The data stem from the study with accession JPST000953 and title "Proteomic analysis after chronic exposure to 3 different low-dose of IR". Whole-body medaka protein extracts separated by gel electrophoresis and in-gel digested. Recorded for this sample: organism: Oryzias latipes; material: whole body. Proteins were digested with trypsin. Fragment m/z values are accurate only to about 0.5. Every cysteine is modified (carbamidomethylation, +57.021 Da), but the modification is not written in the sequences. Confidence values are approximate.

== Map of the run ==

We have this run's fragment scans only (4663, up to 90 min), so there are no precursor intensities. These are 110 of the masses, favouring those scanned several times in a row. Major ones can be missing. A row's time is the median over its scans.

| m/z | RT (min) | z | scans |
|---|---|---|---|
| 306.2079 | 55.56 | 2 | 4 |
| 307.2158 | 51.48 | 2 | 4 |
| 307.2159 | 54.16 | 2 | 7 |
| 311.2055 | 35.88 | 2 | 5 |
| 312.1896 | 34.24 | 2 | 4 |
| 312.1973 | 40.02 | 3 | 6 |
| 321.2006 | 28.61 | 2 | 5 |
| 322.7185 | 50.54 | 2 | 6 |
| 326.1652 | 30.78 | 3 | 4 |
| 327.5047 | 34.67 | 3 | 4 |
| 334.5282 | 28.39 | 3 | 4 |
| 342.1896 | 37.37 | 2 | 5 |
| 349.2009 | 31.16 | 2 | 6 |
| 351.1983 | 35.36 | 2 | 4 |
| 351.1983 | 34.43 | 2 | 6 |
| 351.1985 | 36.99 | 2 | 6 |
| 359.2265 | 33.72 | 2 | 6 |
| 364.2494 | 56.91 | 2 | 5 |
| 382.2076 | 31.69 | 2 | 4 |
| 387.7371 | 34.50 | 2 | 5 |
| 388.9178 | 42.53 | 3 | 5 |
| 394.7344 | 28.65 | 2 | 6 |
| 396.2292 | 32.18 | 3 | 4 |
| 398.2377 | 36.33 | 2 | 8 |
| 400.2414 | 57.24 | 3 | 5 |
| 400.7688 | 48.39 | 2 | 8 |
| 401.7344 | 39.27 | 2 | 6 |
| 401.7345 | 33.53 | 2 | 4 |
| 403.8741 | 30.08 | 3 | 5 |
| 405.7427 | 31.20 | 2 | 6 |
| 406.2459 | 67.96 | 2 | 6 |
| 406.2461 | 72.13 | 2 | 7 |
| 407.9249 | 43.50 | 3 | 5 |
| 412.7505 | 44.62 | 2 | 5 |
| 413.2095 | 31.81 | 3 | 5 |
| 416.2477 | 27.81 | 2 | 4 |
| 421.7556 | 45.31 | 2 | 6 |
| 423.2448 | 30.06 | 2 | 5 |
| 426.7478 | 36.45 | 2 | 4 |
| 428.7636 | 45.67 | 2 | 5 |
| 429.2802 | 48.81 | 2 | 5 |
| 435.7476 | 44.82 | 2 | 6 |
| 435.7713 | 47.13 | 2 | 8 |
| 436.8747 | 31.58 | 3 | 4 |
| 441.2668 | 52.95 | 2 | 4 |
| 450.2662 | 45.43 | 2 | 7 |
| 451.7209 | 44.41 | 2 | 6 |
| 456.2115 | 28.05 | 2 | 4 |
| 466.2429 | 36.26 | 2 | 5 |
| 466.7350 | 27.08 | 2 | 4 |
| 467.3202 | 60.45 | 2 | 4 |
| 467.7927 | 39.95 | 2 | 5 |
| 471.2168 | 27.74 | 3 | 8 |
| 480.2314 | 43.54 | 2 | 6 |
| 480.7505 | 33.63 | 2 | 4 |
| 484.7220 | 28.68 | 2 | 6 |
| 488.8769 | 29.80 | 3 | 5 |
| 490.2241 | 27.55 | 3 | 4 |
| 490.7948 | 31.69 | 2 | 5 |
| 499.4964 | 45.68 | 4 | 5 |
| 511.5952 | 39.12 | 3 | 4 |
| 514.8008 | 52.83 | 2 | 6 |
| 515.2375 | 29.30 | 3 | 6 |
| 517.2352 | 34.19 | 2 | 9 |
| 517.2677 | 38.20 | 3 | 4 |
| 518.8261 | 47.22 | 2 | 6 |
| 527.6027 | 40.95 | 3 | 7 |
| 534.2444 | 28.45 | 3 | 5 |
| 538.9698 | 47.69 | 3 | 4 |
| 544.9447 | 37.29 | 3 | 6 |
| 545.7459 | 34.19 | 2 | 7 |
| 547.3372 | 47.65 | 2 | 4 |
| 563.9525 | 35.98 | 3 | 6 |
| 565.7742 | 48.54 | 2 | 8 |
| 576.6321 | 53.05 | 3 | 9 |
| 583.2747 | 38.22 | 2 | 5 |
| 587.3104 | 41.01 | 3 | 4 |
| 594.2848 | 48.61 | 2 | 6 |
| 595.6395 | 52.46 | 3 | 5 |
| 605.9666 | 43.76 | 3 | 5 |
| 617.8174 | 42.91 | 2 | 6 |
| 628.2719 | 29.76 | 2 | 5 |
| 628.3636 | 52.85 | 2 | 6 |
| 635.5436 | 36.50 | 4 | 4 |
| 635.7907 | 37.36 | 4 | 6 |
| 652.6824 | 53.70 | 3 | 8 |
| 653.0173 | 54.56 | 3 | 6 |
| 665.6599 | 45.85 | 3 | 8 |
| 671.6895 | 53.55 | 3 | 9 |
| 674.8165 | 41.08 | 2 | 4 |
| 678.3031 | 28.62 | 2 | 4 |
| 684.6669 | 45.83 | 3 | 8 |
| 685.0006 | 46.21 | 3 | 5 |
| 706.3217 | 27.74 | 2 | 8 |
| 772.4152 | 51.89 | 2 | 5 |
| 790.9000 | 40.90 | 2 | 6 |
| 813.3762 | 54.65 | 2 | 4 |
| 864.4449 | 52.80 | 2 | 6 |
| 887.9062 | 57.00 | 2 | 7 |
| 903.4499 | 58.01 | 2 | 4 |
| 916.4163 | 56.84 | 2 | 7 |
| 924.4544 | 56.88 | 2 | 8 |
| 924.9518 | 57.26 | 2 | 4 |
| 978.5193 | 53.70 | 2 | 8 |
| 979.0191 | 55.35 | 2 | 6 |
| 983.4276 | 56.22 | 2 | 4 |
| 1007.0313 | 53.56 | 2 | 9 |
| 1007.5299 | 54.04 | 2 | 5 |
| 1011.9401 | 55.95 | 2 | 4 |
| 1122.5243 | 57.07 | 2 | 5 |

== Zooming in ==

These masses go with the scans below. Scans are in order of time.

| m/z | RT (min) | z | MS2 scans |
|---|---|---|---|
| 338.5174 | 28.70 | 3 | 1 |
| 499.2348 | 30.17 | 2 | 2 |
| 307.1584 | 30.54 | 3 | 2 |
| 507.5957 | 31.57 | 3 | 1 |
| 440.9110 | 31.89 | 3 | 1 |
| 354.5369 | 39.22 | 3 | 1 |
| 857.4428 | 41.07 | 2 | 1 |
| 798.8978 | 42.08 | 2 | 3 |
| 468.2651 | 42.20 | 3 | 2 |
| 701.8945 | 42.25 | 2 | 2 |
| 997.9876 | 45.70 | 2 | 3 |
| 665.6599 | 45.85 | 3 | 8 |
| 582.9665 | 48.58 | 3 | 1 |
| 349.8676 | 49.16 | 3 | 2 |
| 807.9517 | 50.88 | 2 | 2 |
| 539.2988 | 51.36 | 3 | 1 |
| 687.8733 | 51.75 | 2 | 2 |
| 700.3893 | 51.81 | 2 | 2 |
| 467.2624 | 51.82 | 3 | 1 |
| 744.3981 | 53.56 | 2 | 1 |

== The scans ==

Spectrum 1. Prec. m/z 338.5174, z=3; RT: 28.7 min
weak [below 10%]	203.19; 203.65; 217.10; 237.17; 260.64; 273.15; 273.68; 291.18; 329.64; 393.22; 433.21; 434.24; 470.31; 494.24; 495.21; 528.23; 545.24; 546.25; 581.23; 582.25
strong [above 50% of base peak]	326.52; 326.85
Interpretation: VHPVSTM[+15.9949]VK (90%)
Ions assigned:
y3+ 393.22
b4+ 433.21
y4+ 494.24
y4+ isotope 495.21
y5+ 581.23
y5+ isotope 582.25

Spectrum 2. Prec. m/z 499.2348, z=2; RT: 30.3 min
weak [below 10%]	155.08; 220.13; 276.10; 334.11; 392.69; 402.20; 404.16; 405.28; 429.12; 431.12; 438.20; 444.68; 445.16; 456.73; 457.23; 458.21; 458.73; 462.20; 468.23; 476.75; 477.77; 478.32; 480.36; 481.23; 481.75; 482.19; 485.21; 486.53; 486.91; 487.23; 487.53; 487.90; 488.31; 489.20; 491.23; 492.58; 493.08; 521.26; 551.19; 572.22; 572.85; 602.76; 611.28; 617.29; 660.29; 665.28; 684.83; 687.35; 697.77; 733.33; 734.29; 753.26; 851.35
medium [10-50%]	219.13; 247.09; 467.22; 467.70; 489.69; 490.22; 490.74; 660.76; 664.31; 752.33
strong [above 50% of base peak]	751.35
Interpretation: M[+15.9949]VSLM[+15.9949]QEK (99%)
Ions assigned:
a2+ 219.13
b2+ 247.09
y2+ 276.10
b3+ 334.11
y3+ 404.16
b4-H2O+ 429.12
prec-H2O++ 490.22
y4+ 551.19
y5+ 664.31
y5+ isotope 665.28
y6-H2O+ 733.33
y6+ 751.35
y6+ isotope 752.33
b7+ 851.35

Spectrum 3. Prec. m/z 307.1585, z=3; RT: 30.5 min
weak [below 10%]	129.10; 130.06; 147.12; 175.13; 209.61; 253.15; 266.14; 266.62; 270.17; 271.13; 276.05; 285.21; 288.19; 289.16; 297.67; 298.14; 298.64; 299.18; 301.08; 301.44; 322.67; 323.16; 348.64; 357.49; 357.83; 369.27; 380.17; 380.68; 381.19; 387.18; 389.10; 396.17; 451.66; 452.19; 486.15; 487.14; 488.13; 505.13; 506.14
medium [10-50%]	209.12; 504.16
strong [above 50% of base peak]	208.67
Interpretation: DCIDRLK (80%) or GAM[+15.9949]IDQLR (5%)
Ions assigned for the first candidate:
y1+ 147.12
y3++ 208.67
y4++ 266.14
b2+ 276.05
b6++ 387.18
b3+ 389.10
b4+ 504.16
b4+ isotope 505.13

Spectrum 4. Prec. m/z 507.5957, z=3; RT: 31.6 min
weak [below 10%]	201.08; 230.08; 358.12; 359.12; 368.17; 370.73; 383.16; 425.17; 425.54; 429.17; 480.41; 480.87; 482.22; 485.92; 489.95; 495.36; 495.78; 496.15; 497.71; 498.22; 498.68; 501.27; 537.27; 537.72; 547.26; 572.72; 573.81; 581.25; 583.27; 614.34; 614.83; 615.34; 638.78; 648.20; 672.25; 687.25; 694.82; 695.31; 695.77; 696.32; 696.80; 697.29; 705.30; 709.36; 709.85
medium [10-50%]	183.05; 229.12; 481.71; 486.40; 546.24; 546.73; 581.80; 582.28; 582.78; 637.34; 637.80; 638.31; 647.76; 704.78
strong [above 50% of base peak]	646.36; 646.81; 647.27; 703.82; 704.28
Interpretation: LDEAENLAM[+15.9949]KGGKK picked at isotope +1 (99%)
Ions assigned:
a2+ 201.08
b2+ 229.12
b3+ 358.12
b4+ 429.17
y9++ 481.71
prec-H2O+++ 501.27
y10++ 546.24
y11++ 582.28
y12-H2O++ 637.34
y12++ 646.81
b6+ 672.25
y13++ 704.28

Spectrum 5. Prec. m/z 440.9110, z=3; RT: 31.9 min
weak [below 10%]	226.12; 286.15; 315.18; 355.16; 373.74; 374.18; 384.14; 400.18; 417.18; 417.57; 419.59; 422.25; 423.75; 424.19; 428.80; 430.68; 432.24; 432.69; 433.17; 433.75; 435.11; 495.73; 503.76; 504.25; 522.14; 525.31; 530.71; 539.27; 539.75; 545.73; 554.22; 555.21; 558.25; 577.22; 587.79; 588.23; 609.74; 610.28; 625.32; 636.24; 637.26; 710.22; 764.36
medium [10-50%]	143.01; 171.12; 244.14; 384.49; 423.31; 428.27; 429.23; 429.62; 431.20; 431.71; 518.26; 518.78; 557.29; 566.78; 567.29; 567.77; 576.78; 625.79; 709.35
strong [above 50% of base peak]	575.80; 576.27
Interpretation: AVDHVNKEIAPK (99%)
Ions assigned:
a2+ 143.01
b2+ 171.12
y2-H2O+ 226.12
y2+ 244.14
b3+ 286.15
y3+ 315.18
y10+++ 384.49
y7++ 400.18
b4+ 423.31
y4+ 428.27
b9++ 503.76
y9++ 518.78
b10++ or y5-H2O+ 539.27
y5+ 557.29
y5+ isotope 558.25
y10-H2O++ 566.78
y10++ 576.27
b11++ 587.79
y11++ 625.79
b6+ 636.24
b6+ isotope 637.26
b7+ 764.36

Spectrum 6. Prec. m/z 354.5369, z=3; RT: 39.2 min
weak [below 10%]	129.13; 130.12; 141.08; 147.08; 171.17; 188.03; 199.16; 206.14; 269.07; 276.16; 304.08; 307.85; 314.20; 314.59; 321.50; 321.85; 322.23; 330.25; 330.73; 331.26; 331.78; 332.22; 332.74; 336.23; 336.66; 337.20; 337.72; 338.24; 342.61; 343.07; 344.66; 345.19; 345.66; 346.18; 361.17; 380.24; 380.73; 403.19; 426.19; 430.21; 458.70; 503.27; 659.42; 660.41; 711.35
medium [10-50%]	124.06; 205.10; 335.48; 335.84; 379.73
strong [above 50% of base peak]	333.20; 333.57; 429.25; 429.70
Interpretation: GM[+15.9949]VVGIKVDK (99%)
Ions assigned:
b2-NH3+ 188.03
b2+ 205.10
b3+ 304.08
y6++ 330.25
y9+++ 335.84
y7++ 379.73
y8++ 429.25
y6+ 659.42

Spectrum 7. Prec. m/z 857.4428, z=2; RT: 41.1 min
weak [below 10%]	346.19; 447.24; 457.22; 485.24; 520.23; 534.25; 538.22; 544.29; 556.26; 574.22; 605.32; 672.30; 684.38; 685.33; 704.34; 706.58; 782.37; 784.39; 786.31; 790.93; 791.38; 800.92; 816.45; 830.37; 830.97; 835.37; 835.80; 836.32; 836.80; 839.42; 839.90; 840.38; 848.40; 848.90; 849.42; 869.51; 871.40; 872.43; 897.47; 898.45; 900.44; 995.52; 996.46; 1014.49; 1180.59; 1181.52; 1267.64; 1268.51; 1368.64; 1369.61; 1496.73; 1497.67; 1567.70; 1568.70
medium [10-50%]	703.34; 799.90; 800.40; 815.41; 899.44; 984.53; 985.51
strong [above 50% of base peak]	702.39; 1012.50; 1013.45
Interpretation: DGRGASQNIIPASTGAAK (99%)
Ions assigned:
y4+ 346.19
y5+ 447.24
b5+ 457.22
y6+ 534.25
b6+ 544.29
y7+ 605.32
b7+ 672.30
y8+ 702.39
y8+ isotope 703.34
b8+ 786.31
y17++ 800.40
y9+ 815.41
y9+ isotope 816.45
prec-H2O++ 848.40
a9+ 871.40
b9+ 899.44
b9+ isotope 900.44
a10+ 984.53
b10-NH3+ 995.52
b10-NH3+ isotope 996.46
b10+ 1012.50
b10+ isotope 1013.45
b12+ 1180.59
b12+ isotope 1181.52
b13+ 1267.64
b13+ isotope 1268.51
b14+ 1368.64
b14+ isotope 1369.61
b16+ 1496.73
b16+ isotope 1497.67
b17+ 1567.70
b17+ isotope 1568.70

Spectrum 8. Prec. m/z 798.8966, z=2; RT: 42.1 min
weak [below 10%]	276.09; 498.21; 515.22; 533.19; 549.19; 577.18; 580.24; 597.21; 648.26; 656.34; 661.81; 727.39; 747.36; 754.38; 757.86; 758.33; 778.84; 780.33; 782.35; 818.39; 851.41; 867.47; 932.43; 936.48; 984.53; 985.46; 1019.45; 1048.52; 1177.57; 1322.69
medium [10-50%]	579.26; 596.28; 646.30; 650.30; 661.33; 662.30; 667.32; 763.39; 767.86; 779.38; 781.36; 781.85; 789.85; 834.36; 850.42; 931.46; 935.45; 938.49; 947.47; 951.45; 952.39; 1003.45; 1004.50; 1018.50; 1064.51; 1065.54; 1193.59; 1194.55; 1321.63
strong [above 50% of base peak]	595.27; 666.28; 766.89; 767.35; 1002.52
Interpretation: M[+15.9949]QKEITSLAPSTM[+15.9949]K (98%)
Ions assigned:
b4-H2O+ 515.22
b4+ 533.19
y5+ 579.26
y5+ isotope 580.24
b5+ 646.30
y6+ 650.30
y12++ 661.33
b6+ 747.36
y7+ 763.39
prec-H2O++ 789.85
b7+ 834.36
y8+ 850.42
y8+ isotope 851.41
b8+ 947.47
y9+ 951.45
y9+ isotope 952.39
b9+ 1018.50
b9+ isotope 1019.45
y10+ 1064.51
y10+ isotope 1065.54
y11+ 1193.59
y11+ isotope 1194.55
y12+ 1321.63
y12+ isotope 1322.69

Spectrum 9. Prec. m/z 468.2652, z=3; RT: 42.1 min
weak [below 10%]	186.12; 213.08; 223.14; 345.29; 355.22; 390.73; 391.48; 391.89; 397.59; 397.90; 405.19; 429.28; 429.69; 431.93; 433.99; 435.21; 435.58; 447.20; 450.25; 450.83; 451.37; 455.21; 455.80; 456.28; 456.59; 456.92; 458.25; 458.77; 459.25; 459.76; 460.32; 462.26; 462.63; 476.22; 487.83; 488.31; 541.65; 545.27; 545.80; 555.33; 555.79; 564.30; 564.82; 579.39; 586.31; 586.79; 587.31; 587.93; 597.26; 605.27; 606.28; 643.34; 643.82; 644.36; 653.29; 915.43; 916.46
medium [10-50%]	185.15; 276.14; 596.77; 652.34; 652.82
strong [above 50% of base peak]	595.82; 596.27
Interpretation: VLTDKLKEAETR (99%)
Ions assigned:
a2+ 185.15
b2+ 213.08
y2+ 276.14
y3+ 405.19
b4+ 429.28
y4-H2O+ 458.25
y4+ 476.22
y8++ 487.83
y9++ 545.27
y10++ 595.82
y5+ 605.27
y5+ isotope 606.28
y11++ 652.82

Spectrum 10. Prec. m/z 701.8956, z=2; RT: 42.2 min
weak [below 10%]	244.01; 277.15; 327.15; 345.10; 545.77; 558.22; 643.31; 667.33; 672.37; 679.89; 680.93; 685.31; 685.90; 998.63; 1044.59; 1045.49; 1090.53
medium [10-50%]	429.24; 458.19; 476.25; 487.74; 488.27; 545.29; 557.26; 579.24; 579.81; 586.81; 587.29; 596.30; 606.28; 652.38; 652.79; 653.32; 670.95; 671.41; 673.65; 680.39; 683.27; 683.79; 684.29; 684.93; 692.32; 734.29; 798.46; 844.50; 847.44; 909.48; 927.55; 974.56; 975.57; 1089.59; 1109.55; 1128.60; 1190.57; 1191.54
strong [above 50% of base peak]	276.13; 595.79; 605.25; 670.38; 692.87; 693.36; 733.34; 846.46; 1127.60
Same neutral mass as scan 9, in a different charge state and at about the same time. Recurring here: that scan's b4+, y2+, y4+, y5+, y8++, y9++ and y10++.
Interpretation: VLTDKLKEAETR (99%)
Ions assigned:
y2+ 276.13
b4+ 429.24
y4-H2O+ 458.19
y4+ 476.25
y8++ 487.74
y9++ 545.29
b5+ 557.26
y5-H2O+ 587.29
y10++ 595.79
y5+ 605.25
y5+ isotope 606.28
y11-H2O++ 643.31
y11++ or b6-H2O+ 652.38
b6+ 670.38
prec-H2O++ 692.87
y6+ 733.34
y6+ isotope 734.29
b7+ 798.46
y7+ 846.46
y7+ isotope 847.44
b8-H2O+ 909.48
b8+ 927.55
y8+ 974.56
y8+ isotope 975.57
b9+ 998.63
y9+ 1089.59
y9+ isotope 1090.53
b10-H2O+ 1109.55
b10+ 1127.60
b10+ isotope 1128.60
y10+ 1190.57
y10+ isotope 1191.54

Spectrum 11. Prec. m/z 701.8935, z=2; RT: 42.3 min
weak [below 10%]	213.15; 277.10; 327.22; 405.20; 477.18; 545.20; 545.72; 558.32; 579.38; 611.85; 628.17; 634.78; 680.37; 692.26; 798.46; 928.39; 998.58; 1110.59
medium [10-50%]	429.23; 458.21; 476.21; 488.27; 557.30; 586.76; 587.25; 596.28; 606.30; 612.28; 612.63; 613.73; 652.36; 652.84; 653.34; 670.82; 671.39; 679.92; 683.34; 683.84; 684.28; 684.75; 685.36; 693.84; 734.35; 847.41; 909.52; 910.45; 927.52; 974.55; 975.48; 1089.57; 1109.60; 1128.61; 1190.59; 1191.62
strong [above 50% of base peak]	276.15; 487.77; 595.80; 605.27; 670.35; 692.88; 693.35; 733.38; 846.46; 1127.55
The same neutral mass as scan 9, in a different charge state and at about the same time. Recurring here: scan 9's y2+, y3+, y4+, y5+, y8++, y9++, y10++ and y11++.
Interpretation: VLTDKLKEAETR (99%)
Ions assigned:
b2+ 213.15
y2+ 276.15
y3+ 405.20
b4+ 429.23
y4-H2O+ 458.21
y4+ 476.21
y4+ isotope 477.18
y8++ 487.77
y9++ 545.20
b5+ 557.30
y5-H2O+ 587.25
y10++ 595.80
y5+ 605.27
y5+ isotope 606.30
y11++ 652.84
b6+ 670.35
prec-H2O++ 693.35
y6+ 733.38
y6+ isotope 734.35
b7+ 798.46
y7+ 846.46
y7+ isotope 847.41
b8-H2O+ 909.52
b8-H2O+ isotope 910.45
b8+ 927.52
b8+ isotope 928.39
y8+ 974.55
y8+ isotope 975.48
b9+ 998.58
y9+ 1089.57
b10-H2O+ 1109.60
b10+ 1127.55
b10+ isotope 1128.61
y10+ 1190.59
y10+ isotope 1191.62

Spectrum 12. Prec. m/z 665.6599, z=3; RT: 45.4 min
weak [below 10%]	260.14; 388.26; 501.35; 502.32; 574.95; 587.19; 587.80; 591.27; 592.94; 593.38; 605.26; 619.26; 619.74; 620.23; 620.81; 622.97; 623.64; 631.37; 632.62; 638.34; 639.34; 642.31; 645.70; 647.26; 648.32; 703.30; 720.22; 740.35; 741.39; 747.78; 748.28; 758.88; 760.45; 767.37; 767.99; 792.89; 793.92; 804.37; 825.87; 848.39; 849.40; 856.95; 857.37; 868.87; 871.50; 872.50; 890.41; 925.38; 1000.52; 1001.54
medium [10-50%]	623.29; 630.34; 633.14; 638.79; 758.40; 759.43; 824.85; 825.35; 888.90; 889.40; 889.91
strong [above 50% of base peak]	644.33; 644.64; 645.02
Interpretation: AM[+15.9949]KDEEKM[+15.9949]ELQEIQLK (99%)
Ions assigned:
y2+ 260.14
y3+ 388.26
y4+ 501.35
b5+ 591.27
y14+++ 593.38
b10++ 619.26
y5+ 630.34
y5+ isotope 631.37
y10++ 638.79
b6+ 720.22
y6-NH3+ 741.39
b12++ 747.78
y6+ 758.40
y12++ 767.37
b13++ 804.37
y13++ 824.85
b7+ 848.39
y7+ 871.50
y7+ isotope 872.50
y14++ 889.40
y8+ 1000.52
y8+ isotope 1001.54

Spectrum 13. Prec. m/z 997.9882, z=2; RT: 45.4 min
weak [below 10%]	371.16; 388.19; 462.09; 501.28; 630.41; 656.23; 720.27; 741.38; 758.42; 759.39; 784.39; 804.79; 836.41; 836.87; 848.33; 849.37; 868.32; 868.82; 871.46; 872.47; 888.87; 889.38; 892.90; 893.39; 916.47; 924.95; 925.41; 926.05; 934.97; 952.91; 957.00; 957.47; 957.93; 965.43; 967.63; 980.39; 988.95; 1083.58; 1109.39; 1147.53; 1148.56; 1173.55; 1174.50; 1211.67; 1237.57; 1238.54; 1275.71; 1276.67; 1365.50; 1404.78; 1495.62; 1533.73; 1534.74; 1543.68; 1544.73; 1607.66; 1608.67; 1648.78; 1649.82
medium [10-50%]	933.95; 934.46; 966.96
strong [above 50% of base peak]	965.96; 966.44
Same neutral mass as scan 12, at another charge and at about the same time. Shared peaks include that scan's b7+, y5+, y6+ and y7+.
Interpretation: AM[+15.9949]KDEEKM[+15.9949]ELQEIQLK (90%)
Ions assigned:
y5+ 630.41
y6-NH3+ 741.38
y6+ 758.42
y6+ isotope 759.39
b7+ 848.33
b7+ isotope 849.37
y7+ 871.46
y7+ isotope 872.47
y14++ 888.87
b15++ 924.95
y9+ 1147.53
y9+ isotope 1148.56
b10+ 1237.57
b10+ isotope 1238.54
y10+ 1275.71
y10+ isotope 1276.67

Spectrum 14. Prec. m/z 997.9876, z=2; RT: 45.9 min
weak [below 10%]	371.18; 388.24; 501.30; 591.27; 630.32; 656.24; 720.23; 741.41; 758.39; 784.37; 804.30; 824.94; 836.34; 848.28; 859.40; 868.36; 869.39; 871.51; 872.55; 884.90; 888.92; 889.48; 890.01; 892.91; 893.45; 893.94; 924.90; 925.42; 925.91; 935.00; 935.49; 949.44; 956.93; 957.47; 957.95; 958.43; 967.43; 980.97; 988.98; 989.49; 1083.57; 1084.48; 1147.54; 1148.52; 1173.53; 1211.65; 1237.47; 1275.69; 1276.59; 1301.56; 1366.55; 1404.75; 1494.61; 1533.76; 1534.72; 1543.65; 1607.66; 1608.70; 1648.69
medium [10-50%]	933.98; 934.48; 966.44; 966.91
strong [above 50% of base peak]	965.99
The same precursor as scan 13 and at about the same time. The peaks in common include that scan's b10+, b15++, y5+, y6+, y7+, y9+, y10+ and y14++.
Interpretation: AM[+15.9949]KDEEKM[+15.9949]ELQEIQLK (90%)
Ions assigned:
y3-NH3+ 371.18
y3+ 388.24
y4+ 501.30
y5+ 630.32
y6+ 758.39
b7+ 848.28
b14++ 868.36
y7+ 871.51
y7+ isotope 872.55
y14++ 888.92
b15++ 924.90
prec-H2O++ 988.98
y9+ 1147.54
y9+ isotope 1148.52
b10+ 1237.47
y10+ 1275.69
y10+ isotope 1276.59
y11+ 1404.75
b12+ 1494.61
b13+ 1607.66
b13+ isotope 1608.70

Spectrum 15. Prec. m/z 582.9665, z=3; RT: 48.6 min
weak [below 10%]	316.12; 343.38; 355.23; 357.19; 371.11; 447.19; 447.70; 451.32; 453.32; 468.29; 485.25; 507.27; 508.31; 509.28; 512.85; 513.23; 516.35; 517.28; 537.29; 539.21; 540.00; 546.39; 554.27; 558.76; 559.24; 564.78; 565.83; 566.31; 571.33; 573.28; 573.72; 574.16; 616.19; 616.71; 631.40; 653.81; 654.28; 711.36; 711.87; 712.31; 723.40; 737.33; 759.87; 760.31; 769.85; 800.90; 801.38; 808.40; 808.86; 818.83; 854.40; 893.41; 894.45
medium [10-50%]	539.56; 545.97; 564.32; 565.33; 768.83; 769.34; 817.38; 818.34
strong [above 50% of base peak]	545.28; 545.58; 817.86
Interpretation: IPDGEKVDFDDIQKK (99%)
Ions assigned:
y7++ 447.19
y4+ 516.35
y14+++ 545.58
y9++ 554.27
b10++ 558.76
y5+ 631.40
y12++ 711.36
y13++ 769.34
b14++ 800.90
y14++ 817.86
b8+ 854.40
y7+ 893.41

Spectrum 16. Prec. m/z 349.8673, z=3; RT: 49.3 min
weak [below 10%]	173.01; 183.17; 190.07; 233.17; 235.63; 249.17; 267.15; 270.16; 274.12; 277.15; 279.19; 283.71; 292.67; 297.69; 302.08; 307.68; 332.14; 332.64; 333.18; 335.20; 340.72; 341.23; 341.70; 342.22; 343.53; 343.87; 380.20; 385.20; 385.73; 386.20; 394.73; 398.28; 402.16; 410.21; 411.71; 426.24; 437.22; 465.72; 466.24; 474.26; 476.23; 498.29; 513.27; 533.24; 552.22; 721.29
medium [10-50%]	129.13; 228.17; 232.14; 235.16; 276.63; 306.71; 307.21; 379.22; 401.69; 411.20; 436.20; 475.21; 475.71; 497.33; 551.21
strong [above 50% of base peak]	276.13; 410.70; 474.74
Interpretation: VKVGIN[+0.9840]GFGR (99%)
Ions assigned:
b2+ 228.17
y2+ 232.14
b5++ 249.17
y5++ 276.13
b6++ 306.71
y6++ 332.64
b7++ 335.20
prec-H2O+++ 343.87
y3+ 379.22
y3+ isotope 380.20
y8++ 410.70
y4+ 436.20
y9++ 474.74
b5+ 497.33
b5+ isotope 498.29
y5+ 551.21
y5+ isotope 552.22
y7+ 721.29

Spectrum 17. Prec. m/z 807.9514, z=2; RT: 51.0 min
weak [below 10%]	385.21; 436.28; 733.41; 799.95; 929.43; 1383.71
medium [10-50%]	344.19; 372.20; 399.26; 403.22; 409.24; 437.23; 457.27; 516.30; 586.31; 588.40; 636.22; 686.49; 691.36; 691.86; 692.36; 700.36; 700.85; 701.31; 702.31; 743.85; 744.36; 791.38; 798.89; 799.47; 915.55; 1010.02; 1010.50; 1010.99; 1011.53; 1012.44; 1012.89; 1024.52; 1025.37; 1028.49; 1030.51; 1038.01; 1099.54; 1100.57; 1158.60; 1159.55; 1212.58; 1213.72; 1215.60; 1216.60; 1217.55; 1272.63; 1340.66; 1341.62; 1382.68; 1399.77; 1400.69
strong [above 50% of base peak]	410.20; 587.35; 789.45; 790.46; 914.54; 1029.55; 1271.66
Interpretation: SKQLEDDLVALQKK (99%)
Ions assigned:
b3+ 344.19
y3-H2O+ 385.21
y3+ 403.22
b4+ 457.27
y4+ 516.30
b5+ 586.31
y5+ 587.35
y5+ isotope 588.40
y6+ 686.49
y12++ 700.36
b6+ 701.31
b6+ isotope 702.31
prec-H2O++ 798.89
y7+ 799.47
y8+ 914.54
y8+ isotope 915.55
b8+ 929.43
b9-H2O+ 1010.50
y9-H2O+ or b9-NH3+ 1011.53
b9+ 1028.49
y9+ 1029.55
y9+ isotope 1030.51
b10+ 1099.54
b10+ isotope 1100.57
y10+ 1158.60
y10+ isotope 1159.55
b11+ 1212.58
b11+ isotope 1213.72
y11+ 1271.66
y11+ isotope 1272.63
b12+ 1340.66
b12+ isotope 1341.62
y12-NH3+ 1382.68
y12-NH3+ isotope 1383.71
y12+ 1399.77
y12+ isotope 1400.69

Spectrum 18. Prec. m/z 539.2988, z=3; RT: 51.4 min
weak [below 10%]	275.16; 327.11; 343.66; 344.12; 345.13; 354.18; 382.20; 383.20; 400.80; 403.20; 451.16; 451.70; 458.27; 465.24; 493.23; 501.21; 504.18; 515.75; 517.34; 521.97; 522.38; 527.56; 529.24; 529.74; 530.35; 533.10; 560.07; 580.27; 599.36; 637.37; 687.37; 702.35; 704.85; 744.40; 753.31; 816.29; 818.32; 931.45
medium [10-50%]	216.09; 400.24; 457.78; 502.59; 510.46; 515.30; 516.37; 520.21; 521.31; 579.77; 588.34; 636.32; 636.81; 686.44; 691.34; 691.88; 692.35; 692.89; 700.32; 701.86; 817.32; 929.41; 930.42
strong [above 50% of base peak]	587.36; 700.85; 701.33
Compared with scan 17, the neutral mass is about 0.99 Da heavier. Shared peaks include scan 17's y3+, y4+, y5+, y6+ and y12++.
Interpretation: SKQ[+0.9840]LEDDLVALQKK (98%)
Ions assigned:
b2+ 216.09
y2+ 275.16
b3-H2O+ 327.11
y7++ or b7-H2O++ 400.24
y3+ 403.20
y8++ 457.78
b4+ 458.27
y13+++ 510.46
y9++ or b9++ 515.30
y4+ 516.37
y4+ isotope 517.34
y10++ 579.77
y5+ 587.36
y11++ 636.81
y6+ 686.44
y6+ isotope 687.37
y12-H2O++ 691.88
y12++ 700.85
b7+ 817.32
b7+ isotope 818.32
b8+ 930.42
b8+ isotope 931.45

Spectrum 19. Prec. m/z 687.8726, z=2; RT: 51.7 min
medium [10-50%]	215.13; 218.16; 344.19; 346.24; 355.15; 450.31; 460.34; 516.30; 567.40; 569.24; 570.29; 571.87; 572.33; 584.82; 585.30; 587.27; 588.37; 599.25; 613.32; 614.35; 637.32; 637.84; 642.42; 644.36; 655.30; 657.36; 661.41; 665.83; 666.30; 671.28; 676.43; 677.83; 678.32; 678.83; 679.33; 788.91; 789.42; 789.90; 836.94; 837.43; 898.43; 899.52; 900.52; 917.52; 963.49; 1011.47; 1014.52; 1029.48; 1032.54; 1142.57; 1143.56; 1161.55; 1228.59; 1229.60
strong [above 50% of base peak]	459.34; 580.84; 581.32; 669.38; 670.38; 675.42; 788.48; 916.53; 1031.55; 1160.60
Interpretation: TLEDQLSEIKAK (99%)
Ions assigned:
b2+ 215.13
y2+ 218.16
b3+ 344.19
y3+ 346.24
y4+ 459.34
y4+ isotope 460.34
y9++ 516.30
b5-H2O+ 569.24
b5-NH3+ 570.29
y10++ 580.84
b5+ 587.27
y5+ 588.37
y11++ 637.32
y6-H2O+ 657.36
y6+ 675.42
y6+ isotope 676.43
prec-H2O++ 678.83
y7+ 788.48
b8-H2O+ 898.43
y8-NH3+ 899.52
y8-NH3+ isotope 900.52
y8+ 916.53
y8+ isotope 917.52
b9-H2O+ 1011.47
y9-NH3+ 1014.52
b9+ 1029.48
y9+ 1031.55
y9+ isotope 1032.54
y10-H2O+ 1142.57
y10+ 1160.60
y10+ isotope 1161.55
b11+ 1228.59
b11+ isotope 1229.60

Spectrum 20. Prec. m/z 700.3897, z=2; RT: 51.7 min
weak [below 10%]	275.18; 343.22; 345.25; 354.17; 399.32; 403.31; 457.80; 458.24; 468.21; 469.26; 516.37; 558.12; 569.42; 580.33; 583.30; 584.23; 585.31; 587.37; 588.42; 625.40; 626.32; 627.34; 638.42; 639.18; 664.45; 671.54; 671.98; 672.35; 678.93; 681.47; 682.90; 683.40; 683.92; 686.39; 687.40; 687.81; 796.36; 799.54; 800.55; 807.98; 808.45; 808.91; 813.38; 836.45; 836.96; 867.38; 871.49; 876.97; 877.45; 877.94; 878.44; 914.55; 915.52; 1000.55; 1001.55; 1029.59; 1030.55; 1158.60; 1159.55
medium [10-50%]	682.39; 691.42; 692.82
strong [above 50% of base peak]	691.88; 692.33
Against scan 17, this peptide measures about 215.12 Da lighter. Shared peaks include that scan's y3+, y4+, y5+, y7+, y8+, y9+ and y10+. Shifted by that mass: that scan's b9+ to 813.38 (b7+ here).
Interpretation: QLEDDLVALQKK (99%)
Ions assigned:
y2+ 275.18
y3+ 403.31
y8++ 457.80
b4-H2O+ 468.21
b4-NH3+ 469.26
y4+ 516.37
b5-H2O+ 583.30
b5-NH3+ 584.23
b5-NH3+ isotope 585.31
y5+ 587.37
y5+ isotope 588.42
prec-H2O++ 691.42
prec-NH3++ 692.33
b7-NH3+ 796.36
y7+ 799.54
y7+ isotope 800.55
b7+ 813.38
y8+ 914.55
y8+ isotope 915.52
y9+ 1029.59
y9+ isotope 1030.55
y10+ 1158.60
y10+ isotope 1159.55

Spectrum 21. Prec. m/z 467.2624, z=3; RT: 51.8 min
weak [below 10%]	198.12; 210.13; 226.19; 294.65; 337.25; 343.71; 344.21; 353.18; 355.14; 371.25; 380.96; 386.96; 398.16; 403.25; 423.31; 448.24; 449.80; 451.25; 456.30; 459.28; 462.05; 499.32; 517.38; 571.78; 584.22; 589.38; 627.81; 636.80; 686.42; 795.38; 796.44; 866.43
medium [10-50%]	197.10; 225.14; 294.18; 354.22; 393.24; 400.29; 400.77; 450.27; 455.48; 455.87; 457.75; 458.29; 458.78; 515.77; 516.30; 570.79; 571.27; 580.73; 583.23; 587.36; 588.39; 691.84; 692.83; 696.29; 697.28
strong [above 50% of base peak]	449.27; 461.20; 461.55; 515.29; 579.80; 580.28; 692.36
The same neutral mass as scan 20, in a different charge state and at about the same time. Recurring here: scan 20's y3+, y5+ and y8++.
Interpretation: QLEDDLVALQKK (99%)
Ions assigned:
b2-NH3+ 225.14
y5++ 294.18
y6++ 343.71
b3-H2O+ 353.18
b3-NH3+ 354.22
b3-NH3+ isotope 355.14
b3+ 371.25
y7++ 400.29
y3+ 403.25
y8++ 457.75
prec-H2O+++ 461.55
y9++ 515.29
y10++ 579.80
b5-H2O+ 583.23
b5-H2O+ isotope 584.22
y5+ 587.36
y5+ isotope 588.39
y6+ 686.42
b7-H2O+ 795.38
b7-H2O+ isotope 796.44
b8-H2O+ 866.43

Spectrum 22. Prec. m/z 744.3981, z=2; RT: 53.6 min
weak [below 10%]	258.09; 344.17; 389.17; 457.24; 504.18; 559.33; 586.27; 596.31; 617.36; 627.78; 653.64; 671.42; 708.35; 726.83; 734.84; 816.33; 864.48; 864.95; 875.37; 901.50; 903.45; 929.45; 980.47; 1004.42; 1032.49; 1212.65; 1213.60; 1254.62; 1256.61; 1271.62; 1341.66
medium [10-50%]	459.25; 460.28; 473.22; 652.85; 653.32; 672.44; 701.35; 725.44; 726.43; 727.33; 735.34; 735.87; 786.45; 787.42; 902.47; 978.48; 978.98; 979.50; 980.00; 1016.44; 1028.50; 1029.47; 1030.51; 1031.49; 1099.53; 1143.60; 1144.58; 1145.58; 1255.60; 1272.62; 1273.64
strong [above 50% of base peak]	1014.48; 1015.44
Relative to scan 17, the neutral mass is about 127.11 Da lighter. Shared peaks include scan 17's b3+, b4+, b5+, b6+, b8+, b9+, b10+ and b11+. Shifted by that mass: that scan's y4+ to 389.17 (y3+ here), y5+ to 460.28 (y4+ here), y6+ to 559.33 (y5+ here), y7+ to 672.44 (y6+ here), y8+ to 787.42 (y7+ here).
Interpretation: SKQLEDDLVALQ[+0.9840]K (95%)
Ions assigned:
y2-H2O+ 258.09
b3+ 344.17
y3+ 389.17
b4+ 457.24
y4+ 460.28
y5+ 559.33
b5+ 586.27
y11-H2O++ 627.78
b12++ 671.42
y6+ 672.44
b6+ 701.35
prec-H2O++ 735.34
y7+ 787.42
b7+ 816.33
a8+ 901.50
y8+ 902.47
y8+ isotope 903.45
b8+ 929.45
y9-NH3+ 1014.48
y9-NH3+ isotope 1015.44
b9+ 1028.50
b9+ isotope 1029.47
y9+ 1031.49
y9+ isotope 1032.49
b10+ 1099.53
y10+ 1144.58
y10+ isotope 1145.58
b11+ 1212.65
b11+ isotope 1213.60
y11-H2O+ 1254.62
y11-NH3+ 1255.60
y11-NH3+ isotope 1256.61
y11+ 1272.62
y11+ isotope 1273.64
b12+ 1341.66

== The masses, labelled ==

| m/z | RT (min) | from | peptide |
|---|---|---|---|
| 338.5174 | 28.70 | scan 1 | VHPVSTM[+15.9949]VK |
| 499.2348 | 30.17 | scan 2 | M[+15.9949]VSLM[+15.9949]QEK |
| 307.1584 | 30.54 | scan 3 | DCIDRLK (uncertain) |
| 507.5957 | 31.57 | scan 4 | LDEAENLAM[+15.9949]KGGKK picked at isotope +1 |
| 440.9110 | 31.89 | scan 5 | AVDHVNKEIAPK |
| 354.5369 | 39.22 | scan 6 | GM[+15.9949]VVGIKVDK |
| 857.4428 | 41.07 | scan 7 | DGRGASQNIIPASTGAAK |
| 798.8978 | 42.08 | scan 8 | M[+15.9949]QKEITSLAPSTM[+15.9949]K |
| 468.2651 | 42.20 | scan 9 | VLTDKLKEAETR |
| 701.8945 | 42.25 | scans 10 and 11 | VLTDKLKEAETR |
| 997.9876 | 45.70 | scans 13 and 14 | AM[+15.9949]KDEEKM[+15.9949]ELQEIQLK |
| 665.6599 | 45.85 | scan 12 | AM[+15.9949]KDEEKM[+15.9949]ELQEIQLK |
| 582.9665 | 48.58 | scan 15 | IPDGEKVDFDDIQKK |
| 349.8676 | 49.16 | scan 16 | VKVGIN[+0.9840]GFGR |
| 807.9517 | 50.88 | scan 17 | SKQLEDDLVALQKK |
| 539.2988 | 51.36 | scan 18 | SKQ[+0.9840]LEDDLVALQKK |
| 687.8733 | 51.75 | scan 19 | TLEDQLSEIKAK |
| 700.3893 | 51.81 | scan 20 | QLEDDLVALQKK |
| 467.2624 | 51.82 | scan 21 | QLEDDLVALQKK |
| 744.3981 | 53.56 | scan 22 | SKQLEDDLVALQ[+0.9840]K |